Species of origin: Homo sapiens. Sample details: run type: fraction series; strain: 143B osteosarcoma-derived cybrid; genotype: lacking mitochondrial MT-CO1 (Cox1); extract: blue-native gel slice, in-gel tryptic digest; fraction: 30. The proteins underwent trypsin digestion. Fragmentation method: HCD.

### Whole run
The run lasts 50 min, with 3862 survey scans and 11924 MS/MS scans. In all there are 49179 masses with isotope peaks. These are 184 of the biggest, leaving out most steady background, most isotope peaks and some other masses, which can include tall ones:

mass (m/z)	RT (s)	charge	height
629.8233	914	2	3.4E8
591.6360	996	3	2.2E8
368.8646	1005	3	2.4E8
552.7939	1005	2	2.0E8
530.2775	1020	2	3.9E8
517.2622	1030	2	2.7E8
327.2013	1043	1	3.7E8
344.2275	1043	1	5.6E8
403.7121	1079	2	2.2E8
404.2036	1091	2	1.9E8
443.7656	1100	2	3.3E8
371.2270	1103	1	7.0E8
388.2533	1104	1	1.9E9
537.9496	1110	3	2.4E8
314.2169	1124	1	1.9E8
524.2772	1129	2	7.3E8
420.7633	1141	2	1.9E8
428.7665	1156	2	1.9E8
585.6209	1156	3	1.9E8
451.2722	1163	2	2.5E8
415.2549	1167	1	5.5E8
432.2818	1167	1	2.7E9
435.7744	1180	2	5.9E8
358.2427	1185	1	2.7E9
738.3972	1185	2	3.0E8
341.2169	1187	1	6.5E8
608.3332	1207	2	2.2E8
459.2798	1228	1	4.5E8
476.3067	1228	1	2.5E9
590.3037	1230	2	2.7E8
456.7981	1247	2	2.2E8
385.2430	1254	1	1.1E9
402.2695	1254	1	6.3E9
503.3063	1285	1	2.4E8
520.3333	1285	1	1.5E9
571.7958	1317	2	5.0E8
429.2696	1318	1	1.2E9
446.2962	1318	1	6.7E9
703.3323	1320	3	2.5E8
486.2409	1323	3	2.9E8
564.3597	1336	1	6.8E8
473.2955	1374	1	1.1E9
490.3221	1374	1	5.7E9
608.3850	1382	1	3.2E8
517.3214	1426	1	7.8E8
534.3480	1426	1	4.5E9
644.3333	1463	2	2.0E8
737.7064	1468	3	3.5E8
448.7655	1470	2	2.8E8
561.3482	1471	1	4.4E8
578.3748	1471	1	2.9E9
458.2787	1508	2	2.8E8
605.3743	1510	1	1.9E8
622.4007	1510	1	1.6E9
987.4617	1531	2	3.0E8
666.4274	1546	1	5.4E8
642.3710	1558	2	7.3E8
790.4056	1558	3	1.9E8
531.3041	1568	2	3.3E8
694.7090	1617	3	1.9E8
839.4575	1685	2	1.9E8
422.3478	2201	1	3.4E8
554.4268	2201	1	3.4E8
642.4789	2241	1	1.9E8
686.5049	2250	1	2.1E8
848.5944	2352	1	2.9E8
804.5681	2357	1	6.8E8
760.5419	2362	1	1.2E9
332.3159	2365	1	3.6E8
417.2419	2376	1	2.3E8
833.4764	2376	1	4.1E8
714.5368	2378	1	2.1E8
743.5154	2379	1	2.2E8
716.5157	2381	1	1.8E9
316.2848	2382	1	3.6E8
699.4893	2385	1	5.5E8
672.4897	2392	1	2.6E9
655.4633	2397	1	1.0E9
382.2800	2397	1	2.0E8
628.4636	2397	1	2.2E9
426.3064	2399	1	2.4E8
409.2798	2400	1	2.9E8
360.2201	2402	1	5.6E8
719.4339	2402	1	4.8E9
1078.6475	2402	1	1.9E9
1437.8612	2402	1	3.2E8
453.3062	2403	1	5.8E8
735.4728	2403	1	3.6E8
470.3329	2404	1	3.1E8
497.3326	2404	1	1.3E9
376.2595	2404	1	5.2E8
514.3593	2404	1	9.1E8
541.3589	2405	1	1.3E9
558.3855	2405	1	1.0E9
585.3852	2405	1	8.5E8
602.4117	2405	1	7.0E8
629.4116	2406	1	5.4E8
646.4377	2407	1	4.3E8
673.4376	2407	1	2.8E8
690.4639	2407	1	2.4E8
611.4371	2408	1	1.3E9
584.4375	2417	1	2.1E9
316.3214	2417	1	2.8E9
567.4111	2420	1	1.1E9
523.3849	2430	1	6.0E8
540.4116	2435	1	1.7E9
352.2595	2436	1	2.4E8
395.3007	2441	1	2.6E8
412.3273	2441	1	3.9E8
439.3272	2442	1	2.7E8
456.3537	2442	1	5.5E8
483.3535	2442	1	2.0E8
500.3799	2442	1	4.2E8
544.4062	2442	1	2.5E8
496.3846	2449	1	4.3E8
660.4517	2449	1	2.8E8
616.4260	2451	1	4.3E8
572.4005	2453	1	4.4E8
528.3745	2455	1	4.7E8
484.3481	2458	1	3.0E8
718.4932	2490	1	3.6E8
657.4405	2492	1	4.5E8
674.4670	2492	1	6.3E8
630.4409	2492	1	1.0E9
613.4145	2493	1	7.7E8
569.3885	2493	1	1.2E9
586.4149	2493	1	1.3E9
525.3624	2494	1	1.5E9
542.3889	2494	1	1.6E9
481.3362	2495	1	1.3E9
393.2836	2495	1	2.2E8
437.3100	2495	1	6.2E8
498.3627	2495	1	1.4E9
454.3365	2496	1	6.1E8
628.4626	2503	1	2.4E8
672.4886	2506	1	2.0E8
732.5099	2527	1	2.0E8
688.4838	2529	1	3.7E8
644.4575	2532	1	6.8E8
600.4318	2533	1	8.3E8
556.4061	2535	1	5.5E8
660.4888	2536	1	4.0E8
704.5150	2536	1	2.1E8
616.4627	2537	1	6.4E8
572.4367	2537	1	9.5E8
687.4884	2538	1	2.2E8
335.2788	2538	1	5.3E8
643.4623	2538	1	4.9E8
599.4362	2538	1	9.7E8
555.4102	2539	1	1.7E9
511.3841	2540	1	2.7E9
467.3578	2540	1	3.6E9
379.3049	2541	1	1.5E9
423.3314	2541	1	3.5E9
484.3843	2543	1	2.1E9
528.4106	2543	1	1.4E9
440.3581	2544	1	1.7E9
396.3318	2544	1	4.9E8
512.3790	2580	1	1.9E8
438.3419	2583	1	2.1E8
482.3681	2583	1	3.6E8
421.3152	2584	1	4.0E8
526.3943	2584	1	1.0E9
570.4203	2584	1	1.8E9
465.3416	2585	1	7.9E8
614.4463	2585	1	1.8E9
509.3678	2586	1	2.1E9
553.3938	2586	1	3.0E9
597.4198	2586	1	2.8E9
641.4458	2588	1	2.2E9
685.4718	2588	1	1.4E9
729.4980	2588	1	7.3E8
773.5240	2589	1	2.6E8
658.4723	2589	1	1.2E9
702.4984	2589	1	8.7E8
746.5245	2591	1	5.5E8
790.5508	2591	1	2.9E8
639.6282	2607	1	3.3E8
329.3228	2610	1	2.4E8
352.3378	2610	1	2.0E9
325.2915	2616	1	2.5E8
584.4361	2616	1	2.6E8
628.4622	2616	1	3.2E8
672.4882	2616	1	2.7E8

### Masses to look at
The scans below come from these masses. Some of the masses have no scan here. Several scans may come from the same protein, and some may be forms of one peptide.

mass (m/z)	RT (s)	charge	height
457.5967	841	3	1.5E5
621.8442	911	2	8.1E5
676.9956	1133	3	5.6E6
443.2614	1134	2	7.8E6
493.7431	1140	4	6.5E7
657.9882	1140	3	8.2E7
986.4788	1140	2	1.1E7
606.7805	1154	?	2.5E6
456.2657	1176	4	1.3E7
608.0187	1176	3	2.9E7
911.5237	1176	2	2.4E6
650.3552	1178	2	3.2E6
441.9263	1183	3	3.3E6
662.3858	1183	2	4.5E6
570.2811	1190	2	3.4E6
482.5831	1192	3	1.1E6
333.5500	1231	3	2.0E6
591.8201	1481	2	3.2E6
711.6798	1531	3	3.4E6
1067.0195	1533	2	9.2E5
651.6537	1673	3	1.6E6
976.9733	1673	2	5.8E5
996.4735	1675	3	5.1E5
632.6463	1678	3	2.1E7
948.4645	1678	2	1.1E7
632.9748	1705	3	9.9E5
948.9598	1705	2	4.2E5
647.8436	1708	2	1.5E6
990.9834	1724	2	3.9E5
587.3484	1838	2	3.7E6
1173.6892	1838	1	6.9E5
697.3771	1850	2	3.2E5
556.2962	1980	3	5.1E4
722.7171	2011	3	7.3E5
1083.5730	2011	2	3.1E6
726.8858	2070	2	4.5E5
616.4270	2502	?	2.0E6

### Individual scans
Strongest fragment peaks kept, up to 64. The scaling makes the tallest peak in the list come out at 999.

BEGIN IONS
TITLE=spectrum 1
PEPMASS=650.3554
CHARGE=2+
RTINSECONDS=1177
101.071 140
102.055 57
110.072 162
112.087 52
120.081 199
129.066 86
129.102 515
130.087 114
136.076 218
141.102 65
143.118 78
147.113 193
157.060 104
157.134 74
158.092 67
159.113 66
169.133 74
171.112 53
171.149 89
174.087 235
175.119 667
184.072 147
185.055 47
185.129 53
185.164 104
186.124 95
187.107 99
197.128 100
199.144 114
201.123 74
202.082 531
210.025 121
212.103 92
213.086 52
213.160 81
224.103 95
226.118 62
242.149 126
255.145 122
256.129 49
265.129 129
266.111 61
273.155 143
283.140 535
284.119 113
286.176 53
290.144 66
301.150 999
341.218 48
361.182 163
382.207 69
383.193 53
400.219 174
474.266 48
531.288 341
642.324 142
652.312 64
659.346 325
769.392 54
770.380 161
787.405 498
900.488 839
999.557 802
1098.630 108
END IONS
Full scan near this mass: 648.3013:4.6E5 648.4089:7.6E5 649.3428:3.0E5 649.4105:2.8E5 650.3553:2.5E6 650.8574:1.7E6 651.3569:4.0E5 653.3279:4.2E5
Ion assignments:
ion	m/z
imm(Q)	101.071
imm(R-NH3)	112.087
int GL-CO	143.118
int LA-CO	157.134
y1-NH3	158.092
int SV-CO	159.113
int GL	171.112
int VV-CO	171.149
a2	174.087
y1	175.119
b2-H2O	184.072
b2-NH3	185.055
int LA	185.129
int VL-CO	185.164
int SV	187.107
int VV	199.144
b2	202.082
int VL	213.160
int LQ	242.149
a3	273.155
b3-H2O	283.140
int SVV	286.176
y2	290.144
b3	301.150
int VLQ	341.218
y3	361.182
b4-H2O	382.207
b4-NH3	383.193
b4	400.219
y4	474.266
y5	531.288
y6-NH3	642.324
y6	659.346
y7-H2O	769.392
y7-NH3	770.380
y7	787.405
y8	900.488
y9	999.557
y10	1098.630
Call: NSVVLQQGLADR - 99%

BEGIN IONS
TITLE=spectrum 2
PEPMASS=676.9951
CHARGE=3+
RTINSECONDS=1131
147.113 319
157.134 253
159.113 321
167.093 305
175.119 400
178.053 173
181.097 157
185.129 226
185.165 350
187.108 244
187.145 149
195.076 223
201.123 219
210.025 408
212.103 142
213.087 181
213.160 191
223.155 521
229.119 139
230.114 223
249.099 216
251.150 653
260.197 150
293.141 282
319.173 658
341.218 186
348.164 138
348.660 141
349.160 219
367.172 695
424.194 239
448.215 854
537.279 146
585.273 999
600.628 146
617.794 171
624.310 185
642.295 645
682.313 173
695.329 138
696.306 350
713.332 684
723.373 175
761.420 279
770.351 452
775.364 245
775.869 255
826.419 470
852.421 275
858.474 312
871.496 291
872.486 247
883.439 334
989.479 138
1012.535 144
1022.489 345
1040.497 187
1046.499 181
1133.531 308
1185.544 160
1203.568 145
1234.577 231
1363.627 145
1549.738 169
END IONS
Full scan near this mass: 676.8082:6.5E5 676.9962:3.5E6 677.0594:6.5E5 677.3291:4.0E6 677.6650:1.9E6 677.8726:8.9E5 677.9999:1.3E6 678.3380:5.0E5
Ion assignments: nothing assigned
Call: not identified

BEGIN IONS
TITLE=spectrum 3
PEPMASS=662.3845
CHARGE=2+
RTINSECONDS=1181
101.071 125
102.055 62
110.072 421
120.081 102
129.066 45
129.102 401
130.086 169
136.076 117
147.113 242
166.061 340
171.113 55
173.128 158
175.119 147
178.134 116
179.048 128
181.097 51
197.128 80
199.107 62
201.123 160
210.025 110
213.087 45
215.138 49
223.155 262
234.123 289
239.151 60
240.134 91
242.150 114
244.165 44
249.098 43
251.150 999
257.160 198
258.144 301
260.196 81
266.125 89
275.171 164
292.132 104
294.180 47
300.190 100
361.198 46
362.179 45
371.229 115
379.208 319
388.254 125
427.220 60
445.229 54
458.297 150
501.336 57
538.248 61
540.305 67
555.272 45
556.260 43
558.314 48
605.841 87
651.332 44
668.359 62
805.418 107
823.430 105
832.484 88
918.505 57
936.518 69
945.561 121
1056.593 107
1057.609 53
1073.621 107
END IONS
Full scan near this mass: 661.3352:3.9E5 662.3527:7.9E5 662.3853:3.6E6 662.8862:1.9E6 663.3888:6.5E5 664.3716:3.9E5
Ion assignments:
ion	m/z
imm(Q)	101.071
imm(E)	102.055
imm(H)	110.072
y1-H2O	129.102
y1-NH3	130.086
y1	147.113
int LT-H2O	197.128
int LT	215.138
a2	223.155
int QL	242.150
b2	251.150
y2-H2O	257.160
y2-NH3	258.144
int HQ	266.125
y2	275.171
b3-H2O	361.198
b3-NH3	362.179
y3-NH3	371.229
b3	379.208
y3	388.254
int LTET	445.229
y4	501.336
y10²⁺	605.841
b7-H2O	805.418
b7	823.430
y7	832.484
b8-H2O	918.505
b8	936.518
y8	945.561
y9-NH3	1056.593
y9	1073.621
Call: LHQLTETLIQK - 99%

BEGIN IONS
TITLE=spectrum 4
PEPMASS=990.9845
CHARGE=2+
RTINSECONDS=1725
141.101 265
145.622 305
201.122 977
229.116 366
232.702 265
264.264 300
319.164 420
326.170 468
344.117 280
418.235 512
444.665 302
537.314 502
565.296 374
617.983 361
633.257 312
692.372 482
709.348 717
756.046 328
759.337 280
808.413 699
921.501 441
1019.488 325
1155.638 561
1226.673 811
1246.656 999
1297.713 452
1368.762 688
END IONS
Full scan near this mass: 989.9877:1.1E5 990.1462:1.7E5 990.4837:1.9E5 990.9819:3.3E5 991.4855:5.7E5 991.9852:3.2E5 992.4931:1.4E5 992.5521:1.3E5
Ion assignments:
ion	m/z
a2	201.122
b2	229.116
int PDL	326.170
int DGNG	344.117
y4	418.235
y5	565.296
y7	709.348
y8	808.413
y9	921.501
y12	1246.656
Call: DLDGNGYPDLIVGSFGVDK - 90%

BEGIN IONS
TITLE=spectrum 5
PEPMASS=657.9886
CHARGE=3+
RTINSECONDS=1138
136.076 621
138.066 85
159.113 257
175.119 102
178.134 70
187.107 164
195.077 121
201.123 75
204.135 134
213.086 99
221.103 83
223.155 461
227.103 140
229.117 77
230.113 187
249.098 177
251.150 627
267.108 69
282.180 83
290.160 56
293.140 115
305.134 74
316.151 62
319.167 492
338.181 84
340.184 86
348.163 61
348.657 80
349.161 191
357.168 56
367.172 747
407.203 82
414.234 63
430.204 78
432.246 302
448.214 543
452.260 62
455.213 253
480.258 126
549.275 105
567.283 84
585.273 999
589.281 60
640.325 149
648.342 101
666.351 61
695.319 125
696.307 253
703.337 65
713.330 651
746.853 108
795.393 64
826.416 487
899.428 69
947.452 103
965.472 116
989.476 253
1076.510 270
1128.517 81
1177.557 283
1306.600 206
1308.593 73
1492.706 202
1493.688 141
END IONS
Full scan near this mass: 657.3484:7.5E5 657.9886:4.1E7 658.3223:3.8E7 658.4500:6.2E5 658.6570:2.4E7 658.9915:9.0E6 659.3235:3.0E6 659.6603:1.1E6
Ion assignments:
ion	m/z
imm(Y)	136.076
int SV-CO	159.113
y1	175.119
int SV	187.107
int LS	201.123
b2-NH3	213.086
int HL-CO	223.155
int VE	229.117
b2	230.113
int HE-H2O	249.098
int HL	251.150
int HE	267.108
y5²⁺	293.140
int SVE	316.151
y3	319.167
int HLS	338.181
y6-H2O²⁺	348.163
y6-NH3²⁺	348.657
b3-H2O	349.161
y6²⁺	357.168
b3	367.172
y4-H2O	430.204
y4	448.214
a4	452.260
b4	480.258
b5-H2O	549.275
b5	567.283
y5	585.273
y10²⁺	589.281
b6-H2O	648.342
b6	666.351
y6-H2O	695.319
y6-NH3	696.307
y12²⁺	703.337
y6	713.330
y13²⁺	746.853
b7	795.393
y7	826.416
b16²⁺	899.428
b9-H2O	965.472
y8	989.476
y9	1076.510
b10-H2O	1128.517
y10	1177.557
y11	1306.600
y13	1492.706
Call: TQHLSVETSYLQHESGR - 99%

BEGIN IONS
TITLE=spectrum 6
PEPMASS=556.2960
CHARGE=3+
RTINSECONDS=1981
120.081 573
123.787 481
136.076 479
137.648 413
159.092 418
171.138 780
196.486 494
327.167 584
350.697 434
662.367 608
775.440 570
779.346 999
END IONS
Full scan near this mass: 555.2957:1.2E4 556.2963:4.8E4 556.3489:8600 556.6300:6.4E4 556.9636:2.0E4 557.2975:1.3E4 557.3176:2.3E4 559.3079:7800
Ion assignments:
ion	m/z
imm(Y)	136.076
imm(W)	159.092
y5	662.367
y6	775.440
b6	779.346
Call: DRSYAWLLSWLTR - 90%

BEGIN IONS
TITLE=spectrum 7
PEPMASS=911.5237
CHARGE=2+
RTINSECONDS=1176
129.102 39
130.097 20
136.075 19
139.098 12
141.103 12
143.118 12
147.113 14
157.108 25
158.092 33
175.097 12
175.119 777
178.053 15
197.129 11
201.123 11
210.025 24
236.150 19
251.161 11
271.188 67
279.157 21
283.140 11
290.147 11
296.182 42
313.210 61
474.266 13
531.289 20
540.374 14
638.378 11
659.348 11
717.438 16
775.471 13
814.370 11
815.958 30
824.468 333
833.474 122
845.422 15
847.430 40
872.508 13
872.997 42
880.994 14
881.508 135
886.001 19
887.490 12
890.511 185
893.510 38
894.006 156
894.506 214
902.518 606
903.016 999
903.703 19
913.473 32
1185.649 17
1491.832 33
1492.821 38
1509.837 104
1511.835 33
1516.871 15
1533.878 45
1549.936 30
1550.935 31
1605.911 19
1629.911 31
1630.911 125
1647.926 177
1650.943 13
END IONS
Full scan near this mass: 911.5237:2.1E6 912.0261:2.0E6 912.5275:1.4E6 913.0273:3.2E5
Compared with scan 1, this peptide measures about 522.34 Da heavier. The two peak together, so the shorter may have broken off the longer in the ion source. Recurring here: that scan's y1, y2, y4, y5 and y6.
Ion assignments:
ion	m/z
y1-H2O	157.108
y1-NH3	158.092
y1	175.119
y2	290.147
b2-NH3	296.182
b2	313.210
y4	474.266
y5	531.289
y6	659.348
b15-NH3²⁺	815.958
b15²⁺	824.468
y15²⁺	833.474
prec-H2O²⁺	902.518
prec-NH3²⁺	903.016
y11	1185.649
y14-H2O	1491.832
y14-NH3	1492.821
y14	1509.837
b15-H2O	1629.911
b15-NH3	1630.911
b15	1647.926
Call: RRPLNSVVLQQGLADR - 99%

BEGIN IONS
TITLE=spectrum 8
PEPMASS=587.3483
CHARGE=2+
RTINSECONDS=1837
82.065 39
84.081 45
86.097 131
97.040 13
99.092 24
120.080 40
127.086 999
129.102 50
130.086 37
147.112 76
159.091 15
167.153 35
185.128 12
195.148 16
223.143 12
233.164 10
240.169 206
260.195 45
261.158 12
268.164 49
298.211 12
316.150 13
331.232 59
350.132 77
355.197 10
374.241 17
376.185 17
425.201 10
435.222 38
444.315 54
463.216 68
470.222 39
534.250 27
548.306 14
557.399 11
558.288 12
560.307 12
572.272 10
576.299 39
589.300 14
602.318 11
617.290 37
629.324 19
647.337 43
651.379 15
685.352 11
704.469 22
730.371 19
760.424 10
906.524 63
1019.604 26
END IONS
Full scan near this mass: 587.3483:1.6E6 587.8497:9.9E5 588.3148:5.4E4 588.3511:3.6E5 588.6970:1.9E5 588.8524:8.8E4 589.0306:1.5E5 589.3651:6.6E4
Ion assignments:
ion	m/z
imm(K-NH3)	84.081
imm(L/I)	86.097
imm(F)	120.080
a1	127.086
y1-H2O	129.102
y1-NH3	130.086
y1	147.112
int LA	185.128
int FI-CO	233.164
a2	240.169
y2	260.195
int FI	261.158
b2	268.164
int ILA	298.211
int LSD	316.150
y3	331.232
int SDF	350.132
b3	355.197
int FIL	374.241
int DFI	376.185
y4	444.315
int LSDF	463.216
b4	470.222
y5	557.399
b5	617.290
y6	704.469
b6	730.371
y8	906.524
y9	1019.604
Call: [Carbamidomethyl]-PLSDFILALK - 90%

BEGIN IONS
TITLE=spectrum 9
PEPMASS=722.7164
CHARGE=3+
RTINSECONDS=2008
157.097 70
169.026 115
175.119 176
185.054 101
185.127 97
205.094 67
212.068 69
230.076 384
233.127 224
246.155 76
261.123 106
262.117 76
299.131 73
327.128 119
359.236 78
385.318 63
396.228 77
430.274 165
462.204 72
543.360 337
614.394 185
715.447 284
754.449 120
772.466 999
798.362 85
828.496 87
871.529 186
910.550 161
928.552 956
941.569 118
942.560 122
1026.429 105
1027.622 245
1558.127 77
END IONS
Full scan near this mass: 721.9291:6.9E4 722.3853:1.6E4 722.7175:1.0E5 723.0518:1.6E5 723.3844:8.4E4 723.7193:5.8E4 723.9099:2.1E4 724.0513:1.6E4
Ion assignments:
ion	m/z
int VG	157.097
y1	175.119
int AL	185.127
int FG	205.094
b2-H2O	212.068
b2	230.076
int PY-CO	233.127
y2	246.155
int PY	261.123
int GFG	262.117
a3	299.131
b3	327.128
y3	359.236
y4	430.274
y5	543.360
y6	614.394
y7	715.447
y8-H2O	754.449
y8	772.466
y9	871.529
y10-H2O	910.550
y10	928.552
b10	1026.429
y11	1027.622
Call: DNPYFGAGFGLVGVGTALALAR - 99%

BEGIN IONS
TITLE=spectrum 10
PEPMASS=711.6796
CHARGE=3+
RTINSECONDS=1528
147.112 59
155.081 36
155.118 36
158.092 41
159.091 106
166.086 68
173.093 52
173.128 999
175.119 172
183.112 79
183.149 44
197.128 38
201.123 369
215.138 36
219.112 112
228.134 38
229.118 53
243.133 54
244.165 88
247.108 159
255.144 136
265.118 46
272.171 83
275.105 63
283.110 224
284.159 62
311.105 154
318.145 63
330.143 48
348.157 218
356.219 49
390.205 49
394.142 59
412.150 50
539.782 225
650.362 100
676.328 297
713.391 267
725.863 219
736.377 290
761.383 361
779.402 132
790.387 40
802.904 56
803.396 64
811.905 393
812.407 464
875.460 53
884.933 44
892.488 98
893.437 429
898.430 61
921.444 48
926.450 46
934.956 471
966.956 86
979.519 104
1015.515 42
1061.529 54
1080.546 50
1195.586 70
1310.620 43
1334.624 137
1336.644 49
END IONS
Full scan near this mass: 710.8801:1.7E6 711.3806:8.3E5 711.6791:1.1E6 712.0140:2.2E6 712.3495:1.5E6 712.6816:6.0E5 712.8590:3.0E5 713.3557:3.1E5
Ion assignments:
ion	m/z
int TA-H2O	155.081
y1-NH3	158.092
imm(W)	159.091
int TA	173.093
a2	173.128
y1	175.119
b2-H2O	183.112
b2	201.123
int AVG	228.134
int YT-H2O	247.108
y2-NH3	255.144
int YT	265.118
y2	272.171
int M[Oxidation]Y-CO	283.110
b3-CH4SO	284.159
int M[Oxidation]Y	311.105
int GYP	318.145
b3	348.157
int M[Oxidation]YT-H2O	394.142
int M[Oxidation]YT	412.150
y8²⁺	539.782
y11²⁺	676.328
y12²⁺	725.863
y6	736.377
y13²⁺	761.383
y14-H2O²⁺	802.904
y14-NH3²⁺	803.396
y14²⁺	811.905
y14²⁺ 13C	812.407
y15²⁺	893.437
y16-CH4SO²⁺	934.956
y16²⁺	966.956
y8-NH3	1061.529
y11-NH3	1334.624
Call: TVM[Oxidation]YTAVGSEWRPFGYPR - 99%

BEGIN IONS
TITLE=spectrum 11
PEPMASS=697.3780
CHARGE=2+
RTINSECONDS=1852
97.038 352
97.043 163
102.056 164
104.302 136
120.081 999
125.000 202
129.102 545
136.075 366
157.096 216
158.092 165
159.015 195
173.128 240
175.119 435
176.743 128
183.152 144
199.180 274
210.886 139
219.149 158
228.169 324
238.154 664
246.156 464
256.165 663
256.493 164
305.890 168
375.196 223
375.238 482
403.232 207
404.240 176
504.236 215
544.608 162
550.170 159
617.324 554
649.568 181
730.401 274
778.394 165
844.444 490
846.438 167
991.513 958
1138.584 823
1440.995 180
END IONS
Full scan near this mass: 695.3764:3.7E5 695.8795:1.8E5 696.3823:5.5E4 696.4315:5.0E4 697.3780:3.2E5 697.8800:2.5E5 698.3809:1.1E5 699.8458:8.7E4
Ion assignments:
ion	m/z
imm(E)	102.056
imm(F)	120.081
a1	129.102
b1	157.096
y1-NH3	158.092
y1	175.119
a2	228.169
b2-H2O	238.154
y2	246.156
b2	256.165
y3	375.196
a3	375.238
b3	403.232
y4	504.236
y5	617.324
y6	730.401
y7	844.444
y8	991.513
y9	1138.584
Call: [Formyl]-KVFFNILEEAR - 85%

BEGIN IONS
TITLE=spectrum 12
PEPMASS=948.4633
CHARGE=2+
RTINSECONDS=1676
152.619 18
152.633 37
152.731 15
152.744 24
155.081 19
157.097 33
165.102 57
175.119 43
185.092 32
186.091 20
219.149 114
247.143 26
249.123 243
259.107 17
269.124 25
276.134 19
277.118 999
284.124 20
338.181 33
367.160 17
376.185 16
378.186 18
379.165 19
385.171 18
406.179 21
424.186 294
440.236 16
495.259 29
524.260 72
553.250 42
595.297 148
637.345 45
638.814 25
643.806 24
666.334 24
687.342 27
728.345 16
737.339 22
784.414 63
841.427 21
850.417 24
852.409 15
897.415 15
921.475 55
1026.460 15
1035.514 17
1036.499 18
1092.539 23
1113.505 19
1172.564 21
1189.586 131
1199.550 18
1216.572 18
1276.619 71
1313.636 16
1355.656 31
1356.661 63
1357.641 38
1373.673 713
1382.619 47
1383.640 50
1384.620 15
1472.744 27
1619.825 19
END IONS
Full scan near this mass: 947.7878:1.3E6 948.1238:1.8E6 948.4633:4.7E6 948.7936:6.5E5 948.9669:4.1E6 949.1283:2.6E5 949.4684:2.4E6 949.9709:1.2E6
Ion assignments:
ion	m/z
int PG	155.081
int PS-CO	157.097
y1	175.119
int PS	185.092
int FV-CO	219.149
int FV	247.143
a2	249.123
b2-H2O	259.107
int PGN	269.124
b2	277.118
y2	338.181
int EFV	376.185
b3-H2O	406.179
b3	424.186
y3	524.260
int PGNHF	553.250
y9²⁺	595.297
y4	637.345
y10²⁺	638.814
int PGNHFI	666.334
y11²⁺	687.342
y5	784.414
b14-H2O²⁺	852.409
y6	921.475
y7	1035.514
y8	1092.539
y9-NH3	1172.564
y9	1189.586
y10	1276.619
y11	1373.673
y12	1472.744
Call: FEFVPSPGNHFIWYR - 99%

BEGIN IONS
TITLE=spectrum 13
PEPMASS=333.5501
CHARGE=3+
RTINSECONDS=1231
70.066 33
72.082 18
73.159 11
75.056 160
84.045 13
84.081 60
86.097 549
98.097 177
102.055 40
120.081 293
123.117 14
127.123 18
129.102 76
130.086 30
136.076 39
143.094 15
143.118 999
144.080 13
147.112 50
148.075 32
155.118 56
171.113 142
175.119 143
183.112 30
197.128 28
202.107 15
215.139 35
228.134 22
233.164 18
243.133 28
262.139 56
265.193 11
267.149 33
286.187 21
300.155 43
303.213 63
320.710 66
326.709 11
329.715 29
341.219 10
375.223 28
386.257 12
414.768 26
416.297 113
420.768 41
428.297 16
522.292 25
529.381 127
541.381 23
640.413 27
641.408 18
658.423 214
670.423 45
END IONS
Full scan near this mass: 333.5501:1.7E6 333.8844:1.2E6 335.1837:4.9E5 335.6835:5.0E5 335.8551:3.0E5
Ion assignments:
ion	m/z
imm(K-NH3)	84.081
imm(L/I)	86.097
y1-H2O	129.102
y1-NH3	130.086
y1	147.112
y4²⁺	265.193
b3	300.155
y3	416.297
y4	529.381
Call: DLAIGLRLK - 65%

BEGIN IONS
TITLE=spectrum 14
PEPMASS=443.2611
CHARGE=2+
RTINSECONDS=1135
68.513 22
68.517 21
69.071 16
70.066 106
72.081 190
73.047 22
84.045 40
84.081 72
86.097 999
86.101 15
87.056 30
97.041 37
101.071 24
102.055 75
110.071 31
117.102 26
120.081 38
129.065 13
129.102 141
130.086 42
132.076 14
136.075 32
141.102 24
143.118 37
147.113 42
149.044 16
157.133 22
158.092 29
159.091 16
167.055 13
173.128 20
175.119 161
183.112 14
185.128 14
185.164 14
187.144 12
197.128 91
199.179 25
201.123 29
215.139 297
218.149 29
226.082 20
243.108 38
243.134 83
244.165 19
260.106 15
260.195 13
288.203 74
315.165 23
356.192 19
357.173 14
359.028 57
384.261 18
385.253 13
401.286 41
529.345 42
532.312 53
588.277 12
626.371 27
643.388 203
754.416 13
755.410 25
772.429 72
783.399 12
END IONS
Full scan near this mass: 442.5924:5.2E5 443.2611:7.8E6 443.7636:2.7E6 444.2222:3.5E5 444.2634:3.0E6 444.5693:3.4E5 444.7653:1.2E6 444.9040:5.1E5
Ion assignments:
ion	m/z
imm(E-H2O)	84.045
imm(L/I)	86.097
imm(N)	87.056
imm(Q)	101.071
imm(E)	102.055
y1-NH3	158.092
y1	175.119
a2	215.139
int NQ	243.108
b2	243.134
y2	288.203
int NQL	356.192
b3	357.173
y3-NH3	384.261
y3	401.286
y4	529.345
y5	643.388
y6-H2O	754.416
y6-NH3	755.410
y6	772.429
Call: LENQLLR - 99%

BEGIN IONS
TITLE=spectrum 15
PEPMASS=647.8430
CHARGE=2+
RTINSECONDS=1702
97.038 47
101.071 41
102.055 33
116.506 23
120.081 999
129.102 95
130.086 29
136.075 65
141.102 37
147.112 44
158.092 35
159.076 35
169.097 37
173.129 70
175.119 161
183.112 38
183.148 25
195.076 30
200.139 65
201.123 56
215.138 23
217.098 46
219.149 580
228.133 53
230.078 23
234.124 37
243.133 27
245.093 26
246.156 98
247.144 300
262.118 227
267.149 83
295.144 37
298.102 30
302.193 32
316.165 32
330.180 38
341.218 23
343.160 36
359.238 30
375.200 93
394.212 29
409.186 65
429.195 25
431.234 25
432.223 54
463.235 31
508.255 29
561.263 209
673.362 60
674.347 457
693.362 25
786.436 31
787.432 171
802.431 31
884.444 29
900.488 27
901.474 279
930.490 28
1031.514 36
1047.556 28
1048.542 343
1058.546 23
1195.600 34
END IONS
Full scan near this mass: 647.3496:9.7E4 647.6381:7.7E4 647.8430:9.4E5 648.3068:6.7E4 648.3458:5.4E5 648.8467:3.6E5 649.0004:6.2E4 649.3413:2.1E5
Ion assignments:
ion	m/z
imm(E)	102.055
imm(F)	120.081
y1-NH3	158.092
y1	175.119
int NI-CO	200.139
a2	219.149
int NI	228.133
int FN-CO	234.124
y2	246.156
b2	247.144
int FN	262.118
int FF-CO	267.149
int FF	295.144
int NIL	341.218
y3	375.200
b3	394.212
int FFN	409.186
int LE[Carbamidomethyl]E	429.195
b4	508.255
y4	561.263
y5	674.347
y6	787.432
y7-NH3	884.444
y7	901.474
b8-H2O	1031.514
y8	1048.542
y9	1195.600
Call: VFFNILE[Carbamidomethyl]EAR - 40%; or VFFNILEE[Carbamidomethyl]AR - 35%

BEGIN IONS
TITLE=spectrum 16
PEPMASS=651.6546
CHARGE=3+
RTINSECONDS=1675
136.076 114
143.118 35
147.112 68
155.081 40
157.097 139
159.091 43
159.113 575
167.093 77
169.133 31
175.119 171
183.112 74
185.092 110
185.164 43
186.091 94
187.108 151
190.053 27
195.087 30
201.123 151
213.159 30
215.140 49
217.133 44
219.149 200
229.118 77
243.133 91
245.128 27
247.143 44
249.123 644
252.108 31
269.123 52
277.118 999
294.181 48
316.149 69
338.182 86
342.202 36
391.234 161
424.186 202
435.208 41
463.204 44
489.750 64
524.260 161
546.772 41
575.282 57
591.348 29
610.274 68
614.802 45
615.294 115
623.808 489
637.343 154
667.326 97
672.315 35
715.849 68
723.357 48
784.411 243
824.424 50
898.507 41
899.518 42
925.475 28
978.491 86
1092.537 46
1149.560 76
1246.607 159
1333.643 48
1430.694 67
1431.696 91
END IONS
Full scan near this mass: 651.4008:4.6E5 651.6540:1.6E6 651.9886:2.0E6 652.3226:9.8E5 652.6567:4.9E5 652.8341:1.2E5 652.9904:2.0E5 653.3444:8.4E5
Against scan 12, this peptide measures about 57.03 Da heavier. The peaks in common include that scan's b2, b3, y1, y2, y3, y4 and y5. Shifted by that mass, divided by the ion's charge: scan 12's y6 to 978.491, y7 to 1092.537, y8 to 1149.560, y9 to 1246.607, y9²⁺ to 623.808.
Ion assignments:
ion	m/z
imm(Y)	136.076
int PG	155.081
int PS-CO	157.097
imm(W)	159.091
y1	175.119
int PS	185.092
int FV-CO	219.149
int FV	247.143
a2	249.123
int PGN	269.123
b2	277.118
y2	338.182
b3	424.186
int PGNH[Carbamidomethyl]	463.204
y6²⁺	489.750
y3	524.260
y7²⁺	546.772
y8²⁺	575.282
int PGNH[Carbamidomethyl]F	610.274
y9-NH3²⁺	615.294
y9²⁺	623.808
y4	637.343
y10²⁺	667.326
y11²⁺	715.849
int PGNH[Carbamidomethyl]FI	723.357
y5	784.411
y6	978.491
y7	1092.537
y8	1149.560
y9	1246.607
y10	1333.643
y11	1430.694
y11 13C	1431.696
Call: FEFVPSPGNH[Carbamidomethyl]FIWYR - 90%

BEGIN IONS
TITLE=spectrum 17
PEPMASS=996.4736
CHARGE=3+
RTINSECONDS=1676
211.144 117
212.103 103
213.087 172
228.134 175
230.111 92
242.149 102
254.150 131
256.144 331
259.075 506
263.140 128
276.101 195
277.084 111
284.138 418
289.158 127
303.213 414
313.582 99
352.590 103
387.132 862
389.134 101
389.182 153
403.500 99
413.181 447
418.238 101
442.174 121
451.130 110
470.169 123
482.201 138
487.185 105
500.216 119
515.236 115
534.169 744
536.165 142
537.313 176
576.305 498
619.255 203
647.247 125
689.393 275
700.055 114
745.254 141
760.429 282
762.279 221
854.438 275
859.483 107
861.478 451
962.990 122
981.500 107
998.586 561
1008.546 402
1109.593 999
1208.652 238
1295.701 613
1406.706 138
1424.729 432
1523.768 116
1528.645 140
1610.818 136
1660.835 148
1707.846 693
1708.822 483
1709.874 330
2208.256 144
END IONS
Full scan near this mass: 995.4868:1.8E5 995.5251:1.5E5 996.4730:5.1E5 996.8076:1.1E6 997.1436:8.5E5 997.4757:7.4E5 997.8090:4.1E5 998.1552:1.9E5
Ion assignments:
ion	m/z
int QT-H2O	212.103
b2-CH4SO	213.087
int QT	230.111
int LQ	242.149
int PW-CO	256.144
b2-H2O	259.075
int M[Oxidation]Q	276.101
b2	277.084
int PW	284.138
y2	303.213
b3-H2O	387.132
int QM[Oxidation]I	389.182
int PWE	413.181
y3	418.238
int PWES	500.216
b4-H2O	534.169
y5	576.305
b5-H2O	647.247
y6	689.393
y7	760.429
b6-H2O	762.279
y15²⁺	854.438
y8	861.478
y9	1008.546
y10	1109.593
y11	1208.652
y12	1295.701
y13-H2O	1406.706
y13	1424.729
y14	1610.818
y15	1707.846
Call: EM[Oxidation]QM[Oxidation]IDLQTGTPWESVTFTALGTDRK - 99%

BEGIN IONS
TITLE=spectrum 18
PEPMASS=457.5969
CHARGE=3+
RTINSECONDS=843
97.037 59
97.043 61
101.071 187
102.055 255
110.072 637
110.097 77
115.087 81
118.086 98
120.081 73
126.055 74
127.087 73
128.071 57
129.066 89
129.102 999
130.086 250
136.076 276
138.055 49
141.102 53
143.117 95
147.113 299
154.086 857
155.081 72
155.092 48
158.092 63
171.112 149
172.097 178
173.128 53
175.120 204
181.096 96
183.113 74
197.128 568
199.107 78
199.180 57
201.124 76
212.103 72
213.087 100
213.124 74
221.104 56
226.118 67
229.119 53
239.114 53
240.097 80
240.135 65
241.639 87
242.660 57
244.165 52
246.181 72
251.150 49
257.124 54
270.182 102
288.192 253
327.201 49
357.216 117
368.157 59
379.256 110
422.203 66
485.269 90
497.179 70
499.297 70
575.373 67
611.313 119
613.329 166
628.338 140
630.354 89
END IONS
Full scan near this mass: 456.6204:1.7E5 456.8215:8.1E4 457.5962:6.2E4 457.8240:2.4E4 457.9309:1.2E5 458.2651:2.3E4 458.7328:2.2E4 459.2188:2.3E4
Ion assignments:
ion	m/z
imm(Q)	101.071
imm(E)	102.055
y1-H2O	129.102
y1-NH3	130.086
y1	147.113
b4-NH3²⁺	241.639
y2	246.181
y3-NH3	357.216
y4-NH3	485.269
b4	499.297
b5-NH3	611.313
y5-NH3	613.329
b5	628.338
y5	630.354
Call: KRVDELQQQVK - 99%

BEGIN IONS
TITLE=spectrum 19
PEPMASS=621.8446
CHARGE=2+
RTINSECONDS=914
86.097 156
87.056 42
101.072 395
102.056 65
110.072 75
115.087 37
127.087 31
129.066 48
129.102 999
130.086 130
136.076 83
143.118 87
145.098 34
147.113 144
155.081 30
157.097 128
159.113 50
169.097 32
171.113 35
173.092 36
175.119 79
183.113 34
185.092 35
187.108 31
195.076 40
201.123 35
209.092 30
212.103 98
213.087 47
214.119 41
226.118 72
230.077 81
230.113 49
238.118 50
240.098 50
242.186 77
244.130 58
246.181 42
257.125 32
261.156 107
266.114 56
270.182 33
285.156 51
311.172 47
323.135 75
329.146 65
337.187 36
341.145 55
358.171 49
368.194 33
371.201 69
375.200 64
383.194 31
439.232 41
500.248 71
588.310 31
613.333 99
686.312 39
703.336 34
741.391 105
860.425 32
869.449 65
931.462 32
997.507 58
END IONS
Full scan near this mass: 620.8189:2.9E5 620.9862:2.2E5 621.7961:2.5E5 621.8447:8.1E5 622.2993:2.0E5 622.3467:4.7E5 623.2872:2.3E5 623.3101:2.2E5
Against scan 18, this peptide measures about 128.09 Da lighter. Recurring here: that scan's y1 and y2. Shifted by that mass: that scan's b4 to 371.201 (b3 here), b5 to 500.248 (b4 here).
Ion assignments:
ion	m/z
imm(L/I)	86.097
imm(Q)	101.072
imm(E)	102.056
y1-H2O	129.102
y1-NH3	130.086
y1	147.113
y2	246.181
b3	371.201
b4	500.248
b5	613.333
b6	741.391
b7	869.449
b8	997.507
Call: RVDELQQQVK - 99%

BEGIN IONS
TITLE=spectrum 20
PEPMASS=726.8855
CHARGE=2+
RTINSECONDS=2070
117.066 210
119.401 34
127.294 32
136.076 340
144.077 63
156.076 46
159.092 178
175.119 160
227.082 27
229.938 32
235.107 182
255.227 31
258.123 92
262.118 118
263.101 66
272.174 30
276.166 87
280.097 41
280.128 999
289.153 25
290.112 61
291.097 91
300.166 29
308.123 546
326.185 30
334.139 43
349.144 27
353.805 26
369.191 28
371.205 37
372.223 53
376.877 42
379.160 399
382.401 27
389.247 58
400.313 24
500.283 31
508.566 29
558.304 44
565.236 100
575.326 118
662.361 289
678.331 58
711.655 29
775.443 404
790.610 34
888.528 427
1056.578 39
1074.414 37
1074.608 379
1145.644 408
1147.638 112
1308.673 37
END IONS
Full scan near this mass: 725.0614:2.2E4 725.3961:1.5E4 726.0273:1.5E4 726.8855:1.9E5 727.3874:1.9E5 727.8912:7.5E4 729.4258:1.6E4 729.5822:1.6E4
Relative to scan 6, the neutral mass is about 214.11 Da lighter. The peaks in common include that scan's y5 and y6. Shifted by that mass: scan 6's b6 to 565.236 (b4 here).
Ion assignments:
ion	m/z
a1	117.066
imm(Y)	136.076
imm(W)	159.092
y1	175.119
int YA	235.107
int AW	258.123
y2	276.166
a2	280.128
b2-H2O	290.112
b2	308.123
int AWL	371.205
y3-NH3	372.223
b3	379.160
y3	389.247
int WLLS	500.283
y4-NH3	558.304
b4	565.236
y4	575.326
y5	662.361
y6	775.443
y7	888.528
y8	1074.608
y9	1145.644
Call: [Carbamidomethyl]-SYAWLLSWLTR - 65%

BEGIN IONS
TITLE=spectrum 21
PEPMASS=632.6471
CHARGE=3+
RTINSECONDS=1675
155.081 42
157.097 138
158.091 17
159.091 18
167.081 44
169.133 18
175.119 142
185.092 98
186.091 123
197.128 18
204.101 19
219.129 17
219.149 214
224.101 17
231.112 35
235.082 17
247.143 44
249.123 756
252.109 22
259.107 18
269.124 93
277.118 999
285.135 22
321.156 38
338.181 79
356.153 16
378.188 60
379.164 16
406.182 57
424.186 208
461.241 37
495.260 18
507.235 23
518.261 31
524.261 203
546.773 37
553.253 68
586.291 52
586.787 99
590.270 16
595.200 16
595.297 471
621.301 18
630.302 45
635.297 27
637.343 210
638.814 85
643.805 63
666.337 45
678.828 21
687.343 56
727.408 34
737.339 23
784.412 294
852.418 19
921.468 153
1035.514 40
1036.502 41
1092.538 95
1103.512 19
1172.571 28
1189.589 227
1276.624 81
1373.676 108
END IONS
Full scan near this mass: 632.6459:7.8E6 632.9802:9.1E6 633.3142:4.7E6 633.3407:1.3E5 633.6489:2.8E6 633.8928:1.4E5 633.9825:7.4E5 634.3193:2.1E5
Same neutral mass as scan 12, in a different charge state and at about the same time. Recurring here: that scan's y7, y8, y9, y9²⁺, y10, y10²⁺, y11 and y11²⁺.
Ion assignments:
ion	m/z
int PG	155.081
int PS-CO	157.097
y1-NH3	158.091
imm(W)	159.091
int PS-H2O	167.081
int VP-CO	169.133
y1	175.119
int PS	185.092
int VP	197.128
int FV-CO	219.149
int FV	247.143
a2	249.123
int NH	252.109
b2-H2O	259.107
int PGN	269.124
b2	277.118
int HF	285.135
y2-NH3	321.156
y2	338.181
int SPGN	356.153
int PGNH	406.182
b3	424.186
y6²⁺	461.241
y3-NH3	507.235
y7²⁺	518.261
y3	524.261
y8²⁺	546.773
int PGNHF	553.253
y9-NH3²⁺	586.787
int PSPGNH	590.270
y9²⁺	595.297
y4	637.343
y10²⁺	638.814
int PGNHFI	666.337
y11-NH3²⁺	678.828
y11²⁺	687.343
y5	784.412
y6	921.468
y7	1035.514
y8	1092.538
y9-NH3	1172.571
y9	1189.589
y10	1276.624
y11	1373.676
Call: FEFVPSPGNHFIWYR - 99%

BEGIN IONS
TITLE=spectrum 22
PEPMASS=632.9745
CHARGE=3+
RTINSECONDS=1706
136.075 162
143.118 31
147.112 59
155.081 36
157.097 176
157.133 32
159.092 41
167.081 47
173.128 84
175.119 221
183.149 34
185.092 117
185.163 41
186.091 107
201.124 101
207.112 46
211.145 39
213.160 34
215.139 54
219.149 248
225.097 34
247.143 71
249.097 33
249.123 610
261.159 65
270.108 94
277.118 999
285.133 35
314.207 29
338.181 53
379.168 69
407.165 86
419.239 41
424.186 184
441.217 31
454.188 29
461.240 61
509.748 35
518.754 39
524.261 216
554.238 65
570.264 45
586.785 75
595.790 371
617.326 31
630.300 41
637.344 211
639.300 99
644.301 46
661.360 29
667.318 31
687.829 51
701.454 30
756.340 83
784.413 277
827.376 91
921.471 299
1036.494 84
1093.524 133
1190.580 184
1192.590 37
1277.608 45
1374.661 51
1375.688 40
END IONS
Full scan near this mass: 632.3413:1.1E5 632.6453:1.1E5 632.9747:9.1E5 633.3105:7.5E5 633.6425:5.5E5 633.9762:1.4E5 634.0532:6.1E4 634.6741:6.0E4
Against scan 21, this peptide measures about 0.98 Da heavier. Shared peaks include that scan's b3, y1, y2, y3, y4, y5, y6 and y6²⁺. Shifted by that mass, divided by the ion's charge: scan 21's y7 to 1036.494, y7²⁺ to 518.754, y8 to 1093.524, y9 to 1190.580, y9²⁺ to 595.790.
Ion assignments:
ion	m/z
imm(Y)	136.075
int PG	155.081
int PS-CO	157.097
imm(W)	159.092
int PS-H2O	167.081
y1	175.119
int PS	185.092
int FV-CO	219.149
int FV	247.143
a2	249.123
int FI	261.159
int PGN[Deamidated]	270.108
b2	277.118
int HF	285.133
y2	338.181
int PGN[Deamidated]H	407.165
b3	424.186
y6²⁺	461.240
y7²⁺	518.754
y3	524.261
int PGN[Deamidated]HF	554.238
y9²⁺	595.790
y10-H2O²⁺	630.300
y4	637.344
y10²⁺	639.300
int PGN[Deamidated]HFI	667.318
y11²⁺	687.829
y5	784.413
y6	921.471
y7	1036.494
y8	1093.524
y9	1190.580
y10	1277.608
y11	1374.661
Call: FEFVPSPGN[Deamidated]HFIWYR - 99%

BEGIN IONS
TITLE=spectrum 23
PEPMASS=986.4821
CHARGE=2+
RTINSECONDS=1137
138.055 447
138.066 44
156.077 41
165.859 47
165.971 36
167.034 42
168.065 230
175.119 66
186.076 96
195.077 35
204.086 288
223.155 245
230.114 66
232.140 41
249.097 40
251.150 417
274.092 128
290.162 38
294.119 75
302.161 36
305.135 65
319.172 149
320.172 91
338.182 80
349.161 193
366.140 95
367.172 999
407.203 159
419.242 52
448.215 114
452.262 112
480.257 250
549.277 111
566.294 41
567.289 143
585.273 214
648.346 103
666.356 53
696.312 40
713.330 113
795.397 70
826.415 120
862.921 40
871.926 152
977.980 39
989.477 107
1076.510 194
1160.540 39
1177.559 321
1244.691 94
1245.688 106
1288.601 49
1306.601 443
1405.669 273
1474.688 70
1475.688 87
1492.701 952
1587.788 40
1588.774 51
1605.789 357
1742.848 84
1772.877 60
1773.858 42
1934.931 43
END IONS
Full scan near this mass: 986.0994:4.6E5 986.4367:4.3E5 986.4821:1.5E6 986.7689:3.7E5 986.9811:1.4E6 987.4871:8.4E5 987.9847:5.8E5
The same neutral mass as scan 5, in a different charge state and at about the same time. Shared peaks include scan 5's y5, y6, y7, y8, y9, y10, y11 and y13.
Ion assignments:
ion	m/z
y1	175.119
int HL-CO	223.155
b2	230.114
y2	232.140
int HL	251.150
y3	319.172
int HLS-H2O	320.172
int HLS	338.182
b3-H2O	349.161
b3	367.172
y4	448.215
a4	452.262
b4	480.257
b5-H2O	549.277
b5	567.289
y5	585.273
b6-H2O	648.346
b6	666.356
y6-NH3	696.312
y6	713.330
b7	795.397
y7	826.415
y15-H2O²⁺	862.921
y15²⁺	871.926
y8	989.477
y9	1076.510
y10-NH3	1160.540
y10	1177.559
y11-H2O	1288.601
y11	1306.601
y12	1405.669
y13-H2O	1474.688
y13-H2O 13C	1475.688
y13	1492.701
y14-H2O	1587.788
y14	1605.789
y15	1742.848
Call: TQHLSVETSYLQHESGR - 99%

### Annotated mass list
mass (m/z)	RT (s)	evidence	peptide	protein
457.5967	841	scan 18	KRVDELQQQVK	GOLGA5
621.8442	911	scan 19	RVDELQQQVK	GOLGA5
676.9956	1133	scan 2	unknown	-
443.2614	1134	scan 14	LENQLLR	GOLGA5 (or a close relative)
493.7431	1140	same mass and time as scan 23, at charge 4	TQHLSVETSYLQHESGR	BCS1L
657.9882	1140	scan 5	TQHLSVETSYLQHESGR	BCS1L
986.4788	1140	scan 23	TQHLSVETSYLQHESGR	BCS1L
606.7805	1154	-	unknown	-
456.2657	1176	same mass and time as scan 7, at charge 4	RRPLNSVVLQQGLADR	BCS1L
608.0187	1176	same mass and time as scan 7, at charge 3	RRPLNSVVLQQGLADR	BCS1L
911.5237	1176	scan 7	RRPLNSVVLQQGLADR	BCS1L
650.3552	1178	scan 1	NSVVLQQGLADR	BCS1L
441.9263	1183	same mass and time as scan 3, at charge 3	LHQLTETLIQK	GOLGA5
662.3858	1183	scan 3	LHQLTETLIQK	GOLGA5
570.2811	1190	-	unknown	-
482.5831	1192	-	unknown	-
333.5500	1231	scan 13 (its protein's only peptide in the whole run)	DLAIGLRLK (uncertain)	WDR35, if the peptide is right (rests on one peptide)
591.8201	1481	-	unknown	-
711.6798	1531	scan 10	TVM[Oxidation]YTAVGSEWRPFGYPR	BCS1L
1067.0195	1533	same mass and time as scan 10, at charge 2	TVM[Oxidation]YTAVGSEWRPFGYPR	BCS1L
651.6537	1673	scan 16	FEFVPSPGNH[Carbamidomethyl]FIWYR	BCS1L
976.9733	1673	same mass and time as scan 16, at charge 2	FEFVPSPGNH[Carbamidomethyl]FIWYR	BCS1L
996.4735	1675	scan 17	EM[Oxidation]QM[Oxidation]IDLQTGTPWESVTFTALGTDRK	BCS1L
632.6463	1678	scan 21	FEFVPSPGNHFIWYR	BCS1L
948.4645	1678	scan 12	FEFVPSPGNHFIWYR	BCS1L
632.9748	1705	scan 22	FEFVPSPGN[Deamidated]HFIWYR	BCS1L
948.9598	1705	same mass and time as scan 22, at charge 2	FEFVPSPGN[Deamidated]HFIWYR	BCS1L
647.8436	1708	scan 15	VFFNILE[Carbamidomethyl]EAR (only a guess)	BCS1L, if the peptide is right
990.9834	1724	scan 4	DLDGNGYPDLIVGSFGVDK	ITGA5
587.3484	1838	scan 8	[Carbamidomethyl]-PLSDFILALK	BCS1L
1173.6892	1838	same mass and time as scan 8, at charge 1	[Carbamidomethyl]-PLSDFILALK	BCS1L
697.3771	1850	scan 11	[Formyl]-KVFFNILEEAR	BCS1L
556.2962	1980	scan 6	DRSYAWLLSWLTR	BCS1L
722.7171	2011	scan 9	DNPYFGAGFGLVGVGTALALAR	BCS1L
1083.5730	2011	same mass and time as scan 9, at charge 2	DNPYFGAGFGLVGVGTALALAR	BCS1L
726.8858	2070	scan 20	[Carbamidomethyl]-SYAWLLSWLTR (uncertain)	BCS1L, if the peptide is right
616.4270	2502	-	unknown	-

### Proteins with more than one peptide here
- Scans 1, 5, 6, 7, 8, 9, 10, 11, 12, 16, 17, 21, 22 and 23: 10 peptides of Mitochondrial chaperone BCS1 (BCS1L, Q9Y276). These scans cover residues 2-33, 57-69, 74-90, 95-109, 120-155, 166-183 and 185-200 of its 419 residues. Scans 15 and 20 may belong here too.
- Scans 3, 14, 18 and 19: 4 peptides of Golgin subfamily A member 5 (GOLGA5, Q8TBA6). These scans cover residues 229-235, 405-415 and 591-601 of its 731 residues. 1 of the peptides could also come from a close relative.